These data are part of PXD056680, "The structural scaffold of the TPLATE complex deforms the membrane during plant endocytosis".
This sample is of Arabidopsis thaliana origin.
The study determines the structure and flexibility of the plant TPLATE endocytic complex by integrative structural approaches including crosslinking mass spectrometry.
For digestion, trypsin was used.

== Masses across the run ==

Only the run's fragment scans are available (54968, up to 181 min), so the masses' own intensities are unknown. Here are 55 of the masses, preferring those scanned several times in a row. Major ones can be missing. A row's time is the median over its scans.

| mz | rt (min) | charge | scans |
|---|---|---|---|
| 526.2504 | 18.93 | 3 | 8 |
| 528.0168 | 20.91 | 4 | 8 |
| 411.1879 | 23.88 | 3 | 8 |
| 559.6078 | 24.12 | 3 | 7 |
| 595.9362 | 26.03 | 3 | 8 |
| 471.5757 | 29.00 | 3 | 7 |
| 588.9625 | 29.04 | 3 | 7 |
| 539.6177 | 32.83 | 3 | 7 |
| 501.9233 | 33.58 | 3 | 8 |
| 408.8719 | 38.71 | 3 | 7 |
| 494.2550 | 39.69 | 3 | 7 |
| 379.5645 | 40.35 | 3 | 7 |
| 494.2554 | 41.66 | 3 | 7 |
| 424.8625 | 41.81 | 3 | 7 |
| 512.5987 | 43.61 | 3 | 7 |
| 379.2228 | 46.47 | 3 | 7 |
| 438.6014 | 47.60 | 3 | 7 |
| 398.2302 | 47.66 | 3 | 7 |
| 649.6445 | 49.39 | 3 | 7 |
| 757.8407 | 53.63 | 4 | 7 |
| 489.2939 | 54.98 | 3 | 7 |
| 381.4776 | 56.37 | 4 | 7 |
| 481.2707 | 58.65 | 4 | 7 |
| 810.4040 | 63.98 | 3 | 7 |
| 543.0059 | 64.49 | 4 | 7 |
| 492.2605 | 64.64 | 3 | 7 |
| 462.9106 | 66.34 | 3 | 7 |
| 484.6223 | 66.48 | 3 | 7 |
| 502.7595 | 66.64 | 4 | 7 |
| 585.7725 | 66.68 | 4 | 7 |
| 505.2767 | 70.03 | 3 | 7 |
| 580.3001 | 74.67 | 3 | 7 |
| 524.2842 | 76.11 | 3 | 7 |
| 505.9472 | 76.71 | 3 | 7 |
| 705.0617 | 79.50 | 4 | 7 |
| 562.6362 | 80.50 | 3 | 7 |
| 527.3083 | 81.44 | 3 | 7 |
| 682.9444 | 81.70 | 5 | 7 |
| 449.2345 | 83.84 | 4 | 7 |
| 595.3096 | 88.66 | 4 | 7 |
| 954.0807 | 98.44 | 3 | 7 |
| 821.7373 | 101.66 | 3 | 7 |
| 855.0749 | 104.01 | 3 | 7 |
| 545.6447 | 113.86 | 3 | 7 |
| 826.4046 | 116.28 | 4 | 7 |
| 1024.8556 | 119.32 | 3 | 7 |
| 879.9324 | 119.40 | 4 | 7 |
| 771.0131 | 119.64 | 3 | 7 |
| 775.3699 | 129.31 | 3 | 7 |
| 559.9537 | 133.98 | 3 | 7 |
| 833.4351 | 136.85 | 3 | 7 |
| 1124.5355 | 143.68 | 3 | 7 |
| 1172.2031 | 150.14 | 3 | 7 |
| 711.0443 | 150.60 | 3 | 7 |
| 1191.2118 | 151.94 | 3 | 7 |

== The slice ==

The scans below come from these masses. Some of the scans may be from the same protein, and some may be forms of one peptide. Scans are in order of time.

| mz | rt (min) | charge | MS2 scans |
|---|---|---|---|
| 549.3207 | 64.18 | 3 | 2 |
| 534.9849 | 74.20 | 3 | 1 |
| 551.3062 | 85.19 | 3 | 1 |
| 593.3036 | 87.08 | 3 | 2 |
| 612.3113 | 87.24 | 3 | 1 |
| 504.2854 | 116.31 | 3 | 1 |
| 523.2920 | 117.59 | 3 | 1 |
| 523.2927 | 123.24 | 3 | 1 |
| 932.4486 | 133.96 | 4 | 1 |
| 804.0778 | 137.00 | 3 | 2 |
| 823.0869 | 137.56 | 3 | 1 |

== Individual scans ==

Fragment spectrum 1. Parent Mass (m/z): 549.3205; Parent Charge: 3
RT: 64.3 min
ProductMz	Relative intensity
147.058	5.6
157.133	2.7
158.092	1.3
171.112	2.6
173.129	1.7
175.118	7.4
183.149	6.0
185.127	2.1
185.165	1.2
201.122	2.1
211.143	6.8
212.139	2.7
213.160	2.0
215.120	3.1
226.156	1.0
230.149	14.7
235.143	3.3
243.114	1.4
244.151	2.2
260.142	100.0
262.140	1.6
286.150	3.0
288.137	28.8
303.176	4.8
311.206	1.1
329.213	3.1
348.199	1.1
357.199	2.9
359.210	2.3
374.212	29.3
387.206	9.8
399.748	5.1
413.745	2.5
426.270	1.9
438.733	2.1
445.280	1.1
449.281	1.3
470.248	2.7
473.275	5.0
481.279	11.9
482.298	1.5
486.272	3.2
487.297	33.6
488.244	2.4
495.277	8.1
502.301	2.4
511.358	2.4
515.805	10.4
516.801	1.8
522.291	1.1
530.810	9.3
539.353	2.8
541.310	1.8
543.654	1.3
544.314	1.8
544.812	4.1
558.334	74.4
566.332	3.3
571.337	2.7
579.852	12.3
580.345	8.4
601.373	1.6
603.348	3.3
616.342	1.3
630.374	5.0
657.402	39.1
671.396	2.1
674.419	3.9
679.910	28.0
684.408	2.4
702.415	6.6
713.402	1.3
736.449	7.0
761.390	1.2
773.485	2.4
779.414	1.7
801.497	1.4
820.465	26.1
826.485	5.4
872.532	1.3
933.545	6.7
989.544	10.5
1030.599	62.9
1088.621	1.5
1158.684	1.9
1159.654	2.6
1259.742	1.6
Peak identities: 175.118 is y1, 303.176 is y2, 374.212 is y3, 487.297 is y4, 244.151 is y4++, 558.334 is y5, 657.402 is y6, 820.465 is y7, 933.545 is y8, 1030.599 is y9, 515.805 is y9++, 1158.684 is y10, 579.852 is y10++, 1259.742 is y11, 630.374 is y11++, 679.910 is y12++, 736.449 is y13++, 288.137 is b2, 387.206 is b3, 616.342 is b5, 713.402 is b6, 357.199 is b6++, 826.485 is b7, 413.745 is b7++, 989.544 is b8, 495.277 is b8++, 1088.621 is b9, 544.812 is b9++, 1159.654 is b10, 158.092 is y1-NH3, 286.150 is y2-NH3, 541.310 is y5-NH3, 671.396 is y12-NH3++, 348.199 is b6-H2O++, 486.272 is b8-H2O++, 147.058 is a1, 260.142 is a2, 359.210 is a3, 157.133 is AL-CO internal, 171.112 is VA internal, 173.129 is VT-CO internal, 183.149 is PL-CO internal, 185.127 is AL internal, 185.165 is IV-CO internal, 201.122 is VT internal, 211.143 is PL internal, 212.139 is TK-H2O internal, 213.160 is IV internal, 226.156 is KP internal, 230.149 is TK internal, 426.270 is VTKP internal, 473.275 is PLYV internal, 502.301 is KPLY internal, 544.314 is PLYVA internal
Hits: {"(+43.01)-MIVTKPLYVALAQR": 0.75}
Source protein: Polyadenylate-binding protein 8 (PAB8, Q9FXA2), if the peptide is right

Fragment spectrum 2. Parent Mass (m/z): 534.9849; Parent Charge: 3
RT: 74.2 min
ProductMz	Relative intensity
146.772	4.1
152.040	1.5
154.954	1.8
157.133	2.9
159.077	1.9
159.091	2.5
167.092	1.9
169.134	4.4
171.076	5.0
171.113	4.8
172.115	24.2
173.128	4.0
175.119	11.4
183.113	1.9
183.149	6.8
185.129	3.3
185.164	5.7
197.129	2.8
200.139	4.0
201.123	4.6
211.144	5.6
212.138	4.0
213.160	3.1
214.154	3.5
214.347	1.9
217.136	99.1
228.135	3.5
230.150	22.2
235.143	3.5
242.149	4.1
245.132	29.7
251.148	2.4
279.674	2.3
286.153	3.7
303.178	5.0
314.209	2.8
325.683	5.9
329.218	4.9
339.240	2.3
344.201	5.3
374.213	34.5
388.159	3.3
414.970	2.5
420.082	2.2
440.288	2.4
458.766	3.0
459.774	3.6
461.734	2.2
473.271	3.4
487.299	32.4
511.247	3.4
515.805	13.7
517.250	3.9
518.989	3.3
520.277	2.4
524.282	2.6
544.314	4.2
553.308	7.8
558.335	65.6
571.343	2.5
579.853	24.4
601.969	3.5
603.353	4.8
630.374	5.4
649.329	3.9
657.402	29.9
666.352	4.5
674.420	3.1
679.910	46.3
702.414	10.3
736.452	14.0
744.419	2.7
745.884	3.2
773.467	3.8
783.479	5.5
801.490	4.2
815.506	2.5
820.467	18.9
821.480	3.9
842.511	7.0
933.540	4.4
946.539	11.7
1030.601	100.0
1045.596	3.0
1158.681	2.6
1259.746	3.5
Peak identities: 175.119 is y1, 303.178 is y2, 374.213 is y3, 487.299 is y4, 558.335 is y5, 279.674 is y5++, 657.402 is y6, 820.467 is y7, 933.540 is y8, 1030.601 is y9, 515.805 is y9++, 579.853 is y10++, 1259.746 is y11, 630.374 is y11++, 679.910 is y12++, 736.452 is y13++, 245.132 is b2, 344.201 is b3, 783.479 is b7, 946.539 is b8, 286.153 is y2-NH3, 458.766 is y8-NH3++, 571.343 is y10-NH3++, 217.136 is a2, 157.133 is AL-CO internal, 171.113 is VA internal, 173.128 is VT-CO internal, 183.113 is VT-H2O internal, 183.149 is PL-CO internal, 185.129 is AL internal, 185.164 is IV-CO internal, 201.123 is VT internal, 211.144 is PL internal, 212.138 is TK-H2O internal, 213.160 is IV internal, 230.150 is TK internal, 314.209 is IVT internal, 329.218 is VTK internal, 339.240 is KPL internal, 440.288 is TKPL internal, 544.314 is PLYVA internal
Hits: {"MIVTKPLYVALAQR": 0.99}
Source protein: Polyadenylate-binding protein 8 (PAB8, Q9FXA2)

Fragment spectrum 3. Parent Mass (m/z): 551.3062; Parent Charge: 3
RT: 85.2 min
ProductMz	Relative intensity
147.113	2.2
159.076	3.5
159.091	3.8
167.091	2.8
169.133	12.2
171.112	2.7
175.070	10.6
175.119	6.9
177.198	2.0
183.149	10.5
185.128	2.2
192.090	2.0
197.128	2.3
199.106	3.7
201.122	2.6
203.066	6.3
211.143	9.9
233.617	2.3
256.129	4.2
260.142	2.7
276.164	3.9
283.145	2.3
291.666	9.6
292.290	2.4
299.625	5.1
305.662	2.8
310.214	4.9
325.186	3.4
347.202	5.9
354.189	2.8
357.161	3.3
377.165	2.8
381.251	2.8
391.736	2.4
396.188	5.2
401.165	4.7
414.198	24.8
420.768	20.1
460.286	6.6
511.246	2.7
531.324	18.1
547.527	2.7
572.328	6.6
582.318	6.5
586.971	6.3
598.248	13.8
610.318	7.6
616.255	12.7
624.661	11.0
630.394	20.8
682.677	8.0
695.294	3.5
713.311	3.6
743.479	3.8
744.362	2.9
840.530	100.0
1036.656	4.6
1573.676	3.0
Peak identities: 175.119 is y1, 276.164 is y2, 347.202 is y3, 460.286 is y4, 531.324 is y5, 630.394 is y6, 743.479 is y7, 840.530 is y8, 420.768 is y8++, 1036.656 is y10, 203.066 is b2, 401.165 is b4, 616.255 is b6, 713.311 is b7, 598.248 is b6-H2O, 695.294 is b7-H2O, 175.070 is a2, 169.133 is PV-CO internal, 171.112 is VA internal, 183.149 is PI-CO internal, 185.128 is AL internal, 197.128 is PV internal, 199.106 is PT internal, 211.143 is PI internal, 310.214 is VPI internal, 325.186 is QPV internal, 381.251 is PIVA internal, 414.198 is PTSQ internal, 610.318 is PTSQPV internal
Hits: {"DSPTSQPVPIVALATR": 0.99}
Source protein: Polyadenylate-binding protein 8 (PAB8, Q9FXA2)

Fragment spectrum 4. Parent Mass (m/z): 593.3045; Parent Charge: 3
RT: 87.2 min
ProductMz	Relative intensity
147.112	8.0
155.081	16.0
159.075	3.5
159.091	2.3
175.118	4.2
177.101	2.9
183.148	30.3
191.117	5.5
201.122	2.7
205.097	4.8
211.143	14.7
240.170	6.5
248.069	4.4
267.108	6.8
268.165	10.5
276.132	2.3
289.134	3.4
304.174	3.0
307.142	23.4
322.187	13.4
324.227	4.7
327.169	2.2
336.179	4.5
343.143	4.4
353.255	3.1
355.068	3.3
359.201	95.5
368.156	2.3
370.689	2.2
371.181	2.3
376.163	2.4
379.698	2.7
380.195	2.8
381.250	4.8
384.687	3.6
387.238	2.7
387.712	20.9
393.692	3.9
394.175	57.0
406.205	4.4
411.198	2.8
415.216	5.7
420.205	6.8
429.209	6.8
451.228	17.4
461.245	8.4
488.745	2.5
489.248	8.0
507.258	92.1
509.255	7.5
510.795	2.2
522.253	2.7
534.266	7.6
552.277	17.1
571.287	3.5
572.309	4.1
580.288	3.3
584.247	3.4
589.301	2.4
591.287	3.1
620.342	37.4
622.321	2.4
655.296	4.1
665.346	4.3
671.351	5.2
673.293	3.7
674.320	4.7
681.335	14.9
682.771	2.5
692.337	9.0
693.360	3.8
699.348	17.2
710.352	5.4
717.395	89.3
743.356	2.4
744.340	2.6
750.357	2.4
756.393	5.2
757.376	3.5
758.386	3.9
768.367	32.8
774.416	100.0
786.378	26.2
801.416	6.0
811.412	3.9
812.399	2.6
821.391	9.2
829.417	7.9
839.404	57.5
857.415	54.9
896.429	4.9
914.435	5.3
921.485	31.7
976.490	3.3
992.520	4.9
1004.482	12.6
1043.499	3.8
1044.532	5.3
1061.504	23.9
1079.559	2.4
Peak identities: 147.112 is y1, 307.142 is y2, 394.175 is y3, 507.258 is y4, 620.342 is y5, 717.395 is y6, 359.201 is y6++, 774.416 is y7, 387.712 is y7++, 921.485 is y8, 461.245 is y8++, 992.520 is y9, 1079.559 is y10, 322.187 is b3, 451.228 is b4, 552.277 is b5, 699.348 is b6, 786.378 is b7, 393.692 is b7++, 857.415 is b8, 429.209 is b8++, 1004.482 is b9, 1061.504 is b10, 289.134 is y2-H2O, 376.163 is y3-H2O, 489.248 is y4-H2O, 304.174 is b3-H2O, 534.266 is b5-H2O, 681.335 is b6-H2O, 768.367 is b7-H2O, 384.687 is b7-H2O++, 839.404 is b8-H2O, 420.205 is b8-H2O++, 1043.499 is b10-H2O, 522.253 is b10-H2O++, 671.351 is a6, 758.386 is a7, 829.417 is a8, 976.490 is a9, 155.081 is GP internal, 159.075 is SA internal, 177.101 is FG-CO internal, 183.148 is PI-CO internal, 201.122 is LS internal, 205.097 is FG internal, 211.143 is PI internal, 248.069 is SC(+57.02) internal, 267.108 is HE internal, 268.165 is GPI internal, 276.132 is AFG internal, 324.227 is PIL internal, 368.156 is HET internal, 380.195 is LHE internal, 381.250 is GPIL internal, 571.287 is PILSC(+57.02) internal
Hits: {"ALHETFSAFGPILSC(+57.02)K": 0.99}
Source protein: Polyadenylate-binding protein 8 (PAB8, Q9FXA2)

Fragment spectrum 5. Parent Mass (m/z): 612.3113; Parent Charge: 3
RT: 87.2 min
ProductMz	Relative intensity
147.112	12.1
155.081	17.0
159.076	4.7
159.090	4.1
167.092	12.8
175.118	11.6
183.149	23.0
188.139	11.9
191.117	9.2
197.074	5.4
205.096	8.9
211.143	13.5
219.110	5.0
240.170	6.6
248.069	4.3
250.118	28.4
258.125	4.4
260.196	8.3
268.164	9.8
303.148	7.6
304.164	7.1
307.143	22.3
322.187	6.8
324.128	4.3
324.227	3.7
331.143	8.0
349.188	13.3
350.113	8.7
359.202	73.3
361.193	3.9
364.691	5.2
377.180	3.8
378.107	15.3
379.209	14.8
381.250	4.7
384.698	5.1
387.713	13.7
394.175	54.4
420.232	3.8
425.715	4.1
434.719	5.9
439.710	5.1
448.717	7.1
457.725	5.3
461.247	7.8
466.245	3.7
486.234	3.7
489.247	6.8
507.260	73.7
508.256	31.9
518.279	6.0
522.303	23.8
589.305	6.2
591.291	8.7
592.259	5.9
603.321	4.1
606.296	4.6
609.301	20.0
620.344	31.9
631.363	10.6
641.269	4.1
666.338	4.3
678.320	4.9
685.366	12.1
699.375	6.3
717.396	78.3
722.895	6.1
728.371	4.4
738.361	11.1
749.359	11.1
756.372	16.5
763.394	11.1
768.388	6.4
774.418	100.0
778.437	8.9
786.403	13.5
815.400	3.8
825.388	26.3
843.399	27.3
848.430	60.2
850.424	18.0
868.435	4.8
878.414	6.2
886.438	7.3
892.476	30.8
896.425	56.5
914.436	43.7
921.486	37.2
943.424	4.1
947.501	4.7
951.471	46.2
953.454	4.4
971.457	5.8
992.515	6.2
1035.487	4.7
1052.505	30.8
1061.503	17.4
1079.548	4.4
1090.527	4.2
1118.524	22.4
Compared with scan 4, this peptide measures about 57.02 Da heavier. The peaks in common include scan 4's y6, y6++, y7, y7++, y8, y8++, y9 and y10. Moved by the same mass: scan 4's b3 to 379.209, b4 to 508.256, b5 to 609.301, b6 to 756.372, b7 to 843.399.
Peak identities: 147.112 is y1, 307.143 is y2, 394.175 is y3, 507.260 is y4, 620.344 is y5, 717.396 is y6, 359.202 is y6++, 774.418 is y7, 387.713 is y7++, 921.486 is y8, 461.247 is y8++, 992.515 is y9, 1079.548 is y10, 379.209 is b3, 508.256 is b4, 609.301 is b5, 756.372 is b6, 843.399 is b7, 914.436 is b8, 457.725 is b8++, 1061.503 is b9, 1118.524 is b10, 489.247 is y4-H2O, 603.321 is y5-NH3, 591.291 is b5-H2O, 738.361 is b6-H2O, 825.388 is b7-H2O, 896.425 is b8-H2O, 448.717 is b8-H2O++, 728.371 is a6, 815.400 is a7, 886.438 is a8, 1090.527 is a10, 155.081 is GP internal, 159.076 is SA internal, 183.149 is PI-CO internal, 205.096 is FG internal, 211.143 is PI internal, 248.069 is SC(+57.02) internal, 268.164 is GPI internal, 324.128 is H(+57.02)E internal, 324.227 is PIL internal, 381.250 is GPIL internal
Hits: {"ALH(+57.02)ETFSAFGPILSC(+57.02)K": 0.60, "(+57.02)-ALHETFSAFGPILSC(+57.02)K": 0.10}
These differ only in where the modification sits.
Source protein: Polyadenylate-binding protein 8 (PAB8, Q9FXA2), if the peptide is right

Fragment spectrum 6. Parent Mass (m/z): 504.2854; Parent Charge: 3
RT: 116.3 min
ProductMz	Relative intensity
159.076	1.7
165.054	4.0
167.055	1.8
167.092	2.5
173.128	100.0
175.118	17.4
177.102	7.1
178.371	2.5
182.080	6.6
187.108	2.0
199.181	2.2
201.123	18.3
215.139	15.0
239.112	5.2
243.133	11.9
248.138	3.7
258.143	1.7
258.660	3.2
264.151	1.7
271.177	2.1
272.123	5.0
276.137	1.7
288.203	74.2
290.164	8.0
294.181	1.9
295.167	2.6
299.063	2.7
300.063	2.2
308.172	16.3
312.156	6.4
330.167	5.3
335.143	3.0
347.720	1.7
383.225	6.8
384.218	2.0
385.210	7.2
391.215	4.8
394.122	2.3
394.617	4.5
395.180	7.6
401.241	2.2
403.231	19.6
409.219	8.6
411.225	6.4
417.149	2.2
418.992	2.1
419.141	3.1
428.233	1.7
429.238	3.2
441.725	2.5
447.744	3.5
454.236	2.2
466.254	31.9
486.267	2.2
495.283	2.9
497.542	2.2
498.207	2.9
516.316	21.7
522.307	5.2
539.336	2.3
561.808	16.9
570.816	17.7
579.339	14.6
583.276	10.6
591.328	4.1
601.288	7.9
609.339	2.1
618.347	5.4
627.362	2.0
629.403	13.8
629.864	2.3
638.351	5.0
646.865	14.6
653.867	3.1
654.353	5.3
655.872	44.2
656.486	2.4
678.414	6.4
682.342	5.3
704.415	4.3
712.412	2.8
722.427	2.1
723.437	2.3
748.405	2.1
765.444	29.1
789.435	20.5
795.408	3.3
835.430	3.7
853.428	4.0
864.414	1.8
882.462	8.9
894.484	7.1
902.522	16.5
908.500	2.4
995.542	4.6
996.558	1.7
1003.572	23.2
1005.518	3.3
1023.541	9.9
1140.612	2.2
Peak identities: 175.118 is y1, 288.203 is y2, 403.231 is y3, 516.316 is y4, 258.660 is y4++, 629.403 is y5, 789.435 is y6, 902.522 is y7, 1003.572 is y8, 1140.612 is y9, 570.816 is y9++, 627.362 is y10++, 655.872 is y11++, 712.412 is y12++, 201.123 is b2, 258.143 is b3, 609.339 is b6, 722.427 is b7, 882.462 is b8, 441.725 is b8++, 995.542 is b9, 271.177 is y2-NH3, 561.808 is y9-H2O++, 618.347 is y10-H2O++, 646.865 is y11-H2O++, 591.328 is b6-H2O, 704.415 is b7-H2O, 173.128 is a2, 215.139 is TL internal, 308.172 is GLH internal, 409.219 is GLHT internal
Hits: {"SLGLHTLC(+57.02)LLDIR": 0.99}
Source protein: Probable diphthine methyl ester synthase (At4g31790, O81769)

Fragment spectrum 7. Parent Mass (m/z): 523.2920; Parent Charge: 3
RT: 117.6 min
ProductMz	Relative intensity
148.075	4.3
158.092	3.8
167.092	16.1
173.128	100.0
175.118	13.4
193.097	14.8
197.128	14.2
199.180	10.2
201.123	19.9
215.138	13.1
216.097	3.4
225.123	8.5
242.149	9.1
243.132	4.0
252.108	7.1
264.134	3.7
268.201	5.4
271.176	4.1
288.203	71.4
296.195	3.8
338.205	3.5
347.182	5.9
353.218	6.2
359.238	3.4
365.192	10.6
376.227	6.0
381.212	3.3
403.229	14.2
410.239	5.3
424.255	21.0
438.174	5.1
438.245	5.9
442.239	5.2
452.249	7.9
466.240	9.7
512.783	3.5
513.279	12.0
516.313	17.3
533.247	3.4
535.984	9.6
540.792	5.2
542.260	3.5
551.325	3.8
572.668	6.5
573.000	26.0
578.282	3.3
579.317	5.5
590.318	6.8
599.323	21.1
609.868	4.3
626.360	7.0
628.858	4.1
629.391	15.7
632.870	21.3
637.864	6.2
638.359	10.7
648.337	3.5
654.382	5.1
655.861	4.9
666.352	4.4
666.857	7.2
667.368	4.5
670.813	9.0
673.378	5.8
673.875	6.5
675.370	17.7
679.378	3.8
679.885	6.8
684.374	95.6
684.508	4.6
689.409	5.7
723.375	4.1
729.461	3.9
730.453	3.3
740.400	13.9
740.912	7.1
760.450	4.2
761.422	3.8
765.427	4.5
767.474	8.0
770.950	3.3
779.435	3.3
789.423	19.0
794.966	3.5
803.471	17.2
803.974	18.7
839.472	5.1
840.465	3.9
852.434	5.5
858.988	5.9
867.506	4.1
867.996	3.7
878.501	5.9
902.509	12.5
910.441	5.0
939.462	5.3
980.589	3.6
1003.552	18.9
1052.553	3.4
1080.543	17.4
Compared with scan 6, this peptide measures about 57.02 Da heavier. Shared peaks include scan 6's y1, y2, y3, y4, y5, y6, y7 and y8. Moved by the same mass, divided by the ion's charge: scan 6's b6 to 666.352, b7 to 779.435, b8 to 939.462, b9 to 1052.553, y9++ to 599.323.
Peak identities: 175.118 is y1, 288.203 is y2, 403.229 is y3, 516.313 is y4, 629.391 is y5, 789.423 is y6, 902.509 is y7, 1003.552 is y8, 599.323 is y9++, 655.861 is y10++, 684.374 is y11++, 740.912 is y12++, 201.123 is b2, 666.352 is b6, 779.435 is b7, 939.462 is b8, 1052.553 is b9, 158.092 is y1-NH3, 271.176 is y2-NH3, 590.318 is y9-H2O++, 675.370 is y11-H2O++, 353.218 is b4-H2O, 648.337 is b6-H2O, 761.422 is b7-H2O, 381.212 is b7-H2O++, 173.128 is a2, 638.359 is a6, 197.128 is TL-H2O internal, 215.138 is TL internal, 365.192 is GLH(+57.02) internal, 466.240 is GLH(+57.02)T internal
Hits: {"SLGLH(+57.02)TLC(+57.02)LLDIR": 0.90}
Source protein: Probable diphthine methyl ester synthase (At4g31790, O81769)

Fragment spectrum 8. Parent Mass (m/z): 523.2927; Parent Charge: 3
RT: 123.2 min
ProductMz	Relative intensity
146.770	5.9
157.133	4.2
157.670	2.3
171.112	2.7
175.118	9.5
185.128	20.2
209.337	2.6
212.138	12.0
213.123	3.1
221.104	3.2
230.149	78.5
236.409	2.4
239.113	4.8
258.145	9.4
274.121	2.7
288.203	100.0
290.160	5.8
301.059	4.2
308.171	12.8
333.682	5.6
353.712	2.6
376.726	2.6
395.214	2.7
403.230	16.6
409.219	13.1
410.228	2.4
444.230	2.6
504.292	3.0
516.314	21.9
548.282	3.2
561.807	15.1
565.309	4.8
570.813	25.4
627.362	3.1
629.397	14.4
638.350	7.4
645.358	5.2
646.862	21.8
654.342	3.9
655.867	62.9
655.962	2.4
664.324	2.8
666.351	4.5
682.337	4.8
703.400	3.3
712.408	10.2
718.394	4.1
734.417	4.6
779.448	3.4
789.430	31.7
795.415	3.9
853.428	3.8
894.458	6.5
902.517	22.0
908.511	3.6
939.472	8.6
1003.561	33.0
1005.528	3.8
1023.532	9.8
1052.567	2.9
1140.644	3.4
Same precursor as scan 7, but 6 min later. A modification may sit on another residue here, which would move the fragments between the two sites. Shared peaks include that scan's y1, y2, y3, y4, y5, y6, y7 and y8.
Peak identities: 175.118 is y1, 288.203 is y2, 403.230 is y3, 516.314 is y4, 629.397 is y5, 789.430 is y6, 395.214 is y6++, 902.517 is y7, 1003.561 is y8, 570.813 is y9++, 627.362 is y10++, 655.867 is y11++, 712.408 is y12++, 258.145 is b2, 565.309 is b5, 666.351 is b6, 333.682 is b6++, 779.448 is b7, 939.472 is b8, 561.807 is y9-H2O++, 646.862 is y11-H2O++, 703.400 is y12-H2O++, 230.149 is a2, 171.112 is LG internal, 221.104 is HT-H2O internal, 239.113 is HT internal, 274.121 is LC(+57.02) internal, 308.171 is GLH internal, 409.219 is GLHT internal
Hits: {"(+57.02)-SLGLHTLC(+57.02)LLDIR": 0.85}
Source protein: Probable diphthine methyl ester synthase (At4g31790, O81769)

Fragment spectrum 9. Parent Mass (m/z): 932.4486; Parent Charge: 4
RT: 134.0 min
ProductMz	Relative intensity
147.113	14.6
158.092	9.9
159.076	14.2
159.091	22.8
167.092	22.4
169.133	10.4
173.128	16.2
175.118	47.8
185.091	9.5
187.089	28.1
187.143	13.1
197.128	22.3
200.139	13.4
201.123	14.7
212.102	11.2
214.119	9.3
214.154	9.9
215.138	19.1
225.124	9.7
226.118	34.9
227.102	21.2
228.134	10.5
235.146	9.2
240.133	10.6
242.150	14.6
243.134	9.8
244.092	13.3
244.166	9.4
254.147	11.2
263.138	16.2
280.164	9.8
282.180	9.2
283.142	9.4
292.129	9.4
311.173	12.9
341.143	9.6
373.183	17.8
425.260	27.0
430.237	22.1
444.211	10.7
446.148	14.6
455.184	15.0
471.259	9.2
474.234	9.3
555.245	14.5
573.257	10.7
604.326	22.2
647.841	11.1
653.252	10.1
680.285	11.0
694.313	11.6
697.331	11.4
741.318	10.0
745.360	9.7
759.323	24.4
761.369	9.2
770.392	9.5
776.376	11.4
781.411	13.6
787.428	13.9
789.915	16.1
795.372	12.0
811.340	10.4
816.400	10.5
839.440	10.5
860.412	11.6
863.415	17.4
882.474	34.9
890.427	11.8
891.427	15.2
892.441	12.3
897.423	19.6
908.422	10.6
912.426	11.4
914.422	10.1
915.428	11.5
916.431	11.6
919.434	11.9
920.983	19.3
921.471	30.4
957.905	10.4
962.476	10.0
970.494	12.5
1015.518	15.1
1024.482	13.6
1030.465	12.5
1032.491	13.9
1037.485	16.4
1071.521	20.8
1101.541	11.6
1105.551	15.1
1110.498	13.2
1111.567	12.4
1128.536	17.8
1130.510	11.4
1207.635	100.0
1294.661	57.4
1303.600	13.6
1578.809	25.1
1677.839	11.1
Peak identities: 175.118 is y1, 425.260 is y3, 882.474 is y7, 1207.635 is y10, 604.326 is y10++, 1294.661 is y11, 647.841 is y11++, 1578.809 is y14, 789.915 is y14++, 839.440 is y15++, 920.983 is y16++, 243.134 is b2, 444.211 is b4, 573.257 is b5, 759.323 is b7, 158.092 is y1-NH3, 781.411 is y14-NH3++, 225.124 is b2-H2O, 555.245 is b5-H2O, 741.318 is b7-H2O, 215.138 is a2, 341.143 is PEN internal, 446.148 is SNED internal, 455.184 is PENN internal, 474.234 is PQFT internal
Hits: {"ELSNEDAPENNPQFTTVYVGNLSPEVTQLDLHR": 0.90}
Source protein: Oligouridylate-binding protein 1A (UBP1A, Q9SYG4)

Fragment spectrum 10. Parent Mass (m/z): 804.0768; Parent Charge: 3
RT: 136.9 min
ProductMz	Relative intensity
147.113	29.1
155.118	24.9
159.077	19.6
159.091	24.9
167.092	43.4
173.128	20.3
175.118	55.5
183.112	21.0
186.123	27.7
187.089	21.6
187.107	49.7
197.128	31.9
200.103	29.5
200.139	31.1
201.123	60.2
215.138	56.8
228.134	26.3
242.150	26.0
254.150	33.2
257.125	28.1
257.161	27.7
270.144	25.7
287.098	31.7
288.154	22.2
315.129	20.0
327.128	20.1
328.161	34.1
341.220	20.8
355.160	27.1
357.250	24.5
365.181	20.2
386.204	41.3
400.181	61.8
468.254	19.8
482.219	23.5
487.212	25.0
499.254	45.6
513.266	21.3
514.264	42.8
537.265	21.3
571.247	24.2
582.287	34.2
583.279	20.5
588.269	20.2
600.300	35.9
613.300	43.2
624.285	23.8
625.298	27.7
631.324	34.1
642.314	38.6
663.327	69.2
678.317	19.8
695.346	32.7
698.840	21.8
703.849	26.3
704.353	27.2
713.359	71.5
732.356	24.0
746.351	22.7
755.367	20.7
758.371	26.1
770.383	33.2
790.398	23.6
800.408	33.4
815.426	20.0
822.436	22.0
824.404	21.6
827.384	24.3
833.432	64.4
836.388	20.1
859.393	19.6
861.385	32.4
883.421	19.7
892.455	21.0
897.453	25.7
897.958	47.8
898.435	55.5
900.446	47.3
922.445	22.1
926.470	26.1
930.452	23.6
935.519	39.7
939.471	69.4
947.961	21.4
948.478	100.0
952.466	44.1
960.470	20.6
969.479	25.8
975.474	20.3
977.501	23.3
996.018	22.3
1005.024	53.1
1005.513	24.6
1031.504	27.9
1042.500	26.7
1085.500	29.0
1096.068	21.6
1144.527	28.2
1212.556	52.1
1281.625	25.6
Peak identities: 215.138 is y2, 187.107 is b2, 386.204 is b4, 514.264 is b5, 642.314 is b6, 713.359 is b7, 770.383 is b8, 827.384 is b9, 898.435 is b10, 969.479 is b11, 1212.556 is b13, 197.128 is y2-H2O, 625.298 is b6-NH3, 695.346 is b7-H2O, 952.466 is b11-NH3
Hits: {"SVAQQQAGGAADQLASLSLGDNIVP": 0.90}
Source protein: Polyadenylate-binding protein 8 (PAB8, Q9FXA2)

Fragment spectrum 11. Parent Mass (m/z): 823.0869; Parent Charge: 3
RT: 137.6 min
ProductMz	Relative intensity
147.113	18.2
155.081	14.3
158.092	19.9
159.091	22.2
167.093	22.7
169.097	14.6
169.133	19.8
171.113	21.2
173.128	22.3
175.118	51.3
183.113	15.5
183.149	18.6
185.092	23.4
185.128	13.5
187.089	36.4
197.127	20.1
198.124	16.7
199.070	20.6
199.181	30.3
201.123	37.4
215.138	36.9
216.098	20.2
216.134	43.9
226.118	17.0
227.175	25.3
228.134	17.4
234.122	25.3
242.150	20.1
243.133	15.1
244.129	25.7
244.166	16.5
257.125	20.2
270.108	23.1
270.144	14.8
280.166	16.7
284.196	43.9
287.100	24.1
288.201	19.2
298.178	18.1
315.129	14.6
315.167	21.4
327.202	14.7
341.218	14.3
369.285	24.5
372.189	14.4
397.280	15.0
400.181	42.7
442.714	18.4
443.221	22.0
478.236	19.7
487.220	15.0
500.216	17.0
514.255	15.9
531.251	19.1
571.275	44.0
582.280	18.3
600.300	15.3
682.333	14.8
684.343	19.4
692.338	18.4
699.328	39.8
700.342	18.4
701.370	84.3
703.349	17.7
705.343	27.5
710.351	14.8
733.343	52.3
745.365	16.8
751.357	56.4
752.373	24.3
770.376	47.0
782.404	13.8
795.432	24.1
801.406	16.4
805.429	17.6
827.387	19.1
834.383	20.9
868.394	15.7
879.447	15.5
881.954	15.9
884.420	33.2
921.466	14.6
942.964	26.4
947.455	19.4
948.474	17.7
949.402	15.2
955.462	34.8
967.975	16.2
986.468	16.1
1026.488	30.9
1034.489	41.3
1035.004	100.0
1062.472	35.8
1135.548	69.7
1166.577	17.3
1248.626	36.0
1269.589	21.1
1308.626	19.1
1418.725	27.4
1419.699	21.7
Against scan 10, this peptide measures about 57.03 Da heavier. The peaks in common include scan 10's y2. Shifted by that mass: scan 10's b6 to 699.328, b7 to 770.376, b9 to 884.420, b10 to 955.462, b11 to 1026.488.
Peak identities: 215.138 is y2, 244.129 is b2, 315.167 is b3, 443.221 is b4, 571.275 is b5, 699.328 is b6, 770.376 is b7, 827.387 is b8, 884.420 is b9, 955.462 is b10, 1026.488 is b11, 1269.589 is b13, 197.127 is y2-H2O, 226.118 is b2-H2O, 752.373 is b7-H2O, 216.134 is a2
Hits: {"(+57.02)-SVAQQQAGGAADQLASLSLGDNIVP": 0.70}
Source protein: Polyadenylate-binding protein 8 (PAB8, Q9FXA2), if the peptide is right

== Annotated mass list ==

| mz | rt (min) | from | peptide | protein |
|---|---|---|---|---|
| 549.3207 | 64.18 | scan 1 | (+43.01)-MIVTKPLYVALAQR (uncertain) | PAB8, if the peptide is right |
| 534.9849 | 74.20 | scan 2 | MIVTKPLYVALAQR | PAB8 |
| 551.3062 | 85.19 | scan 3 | DSPTSQPVPIVALATR | PAB8 |
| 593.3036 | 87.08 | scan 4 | ALHETFSAFGPILSC(+57.02)K | PAB8 |
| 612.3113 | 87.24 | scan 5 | ALH(+57.02)ETFSAFGPILSC(+57.02)K (uncertain) | PAB8, if the peptide is right |
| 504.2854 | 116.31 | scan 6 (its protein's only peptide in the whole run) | SLGLHTLC(+57.02)LLDIR | At4g31790 (rests on one peptide) |
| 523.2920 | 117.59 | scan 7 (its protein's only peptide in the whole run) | SLGLH(+57.02)TLC(+57.02)LLDIR | At4g31790 (rests on one peptide) |
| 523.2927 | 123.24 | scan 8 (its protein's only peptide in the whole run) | (+57.02)-SLGLHTLC(+57.02)LLDIR | At4g31790 (rests on one peptide) |
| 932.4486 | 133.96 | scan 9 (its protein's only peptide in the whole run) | ELSNEDAPENNPQFTTVYVGNLSPEVTQLDLHR | UBP1A (rests on one peptide) |
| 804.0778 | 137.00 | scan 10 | SVAQQQAGGAADQLASLSLGDNIVP | PAB8 |
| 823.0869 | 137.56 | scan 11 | (+57.02)-SVAQQQAGGAADQLASLSLGDNIVP (uncertain) | PAB8, if the peptide is right |

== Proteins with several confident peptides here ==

- Scans 2, 3, 4 and 10: 4 peptides of Polyadenylate-binding protein 8 (PAB8, Q9FXA2). These scans cover residues 148-163, 391-404, 565-580 and 647-671 of its 671 residues. Scans 1, 5 and 11 may belong here too.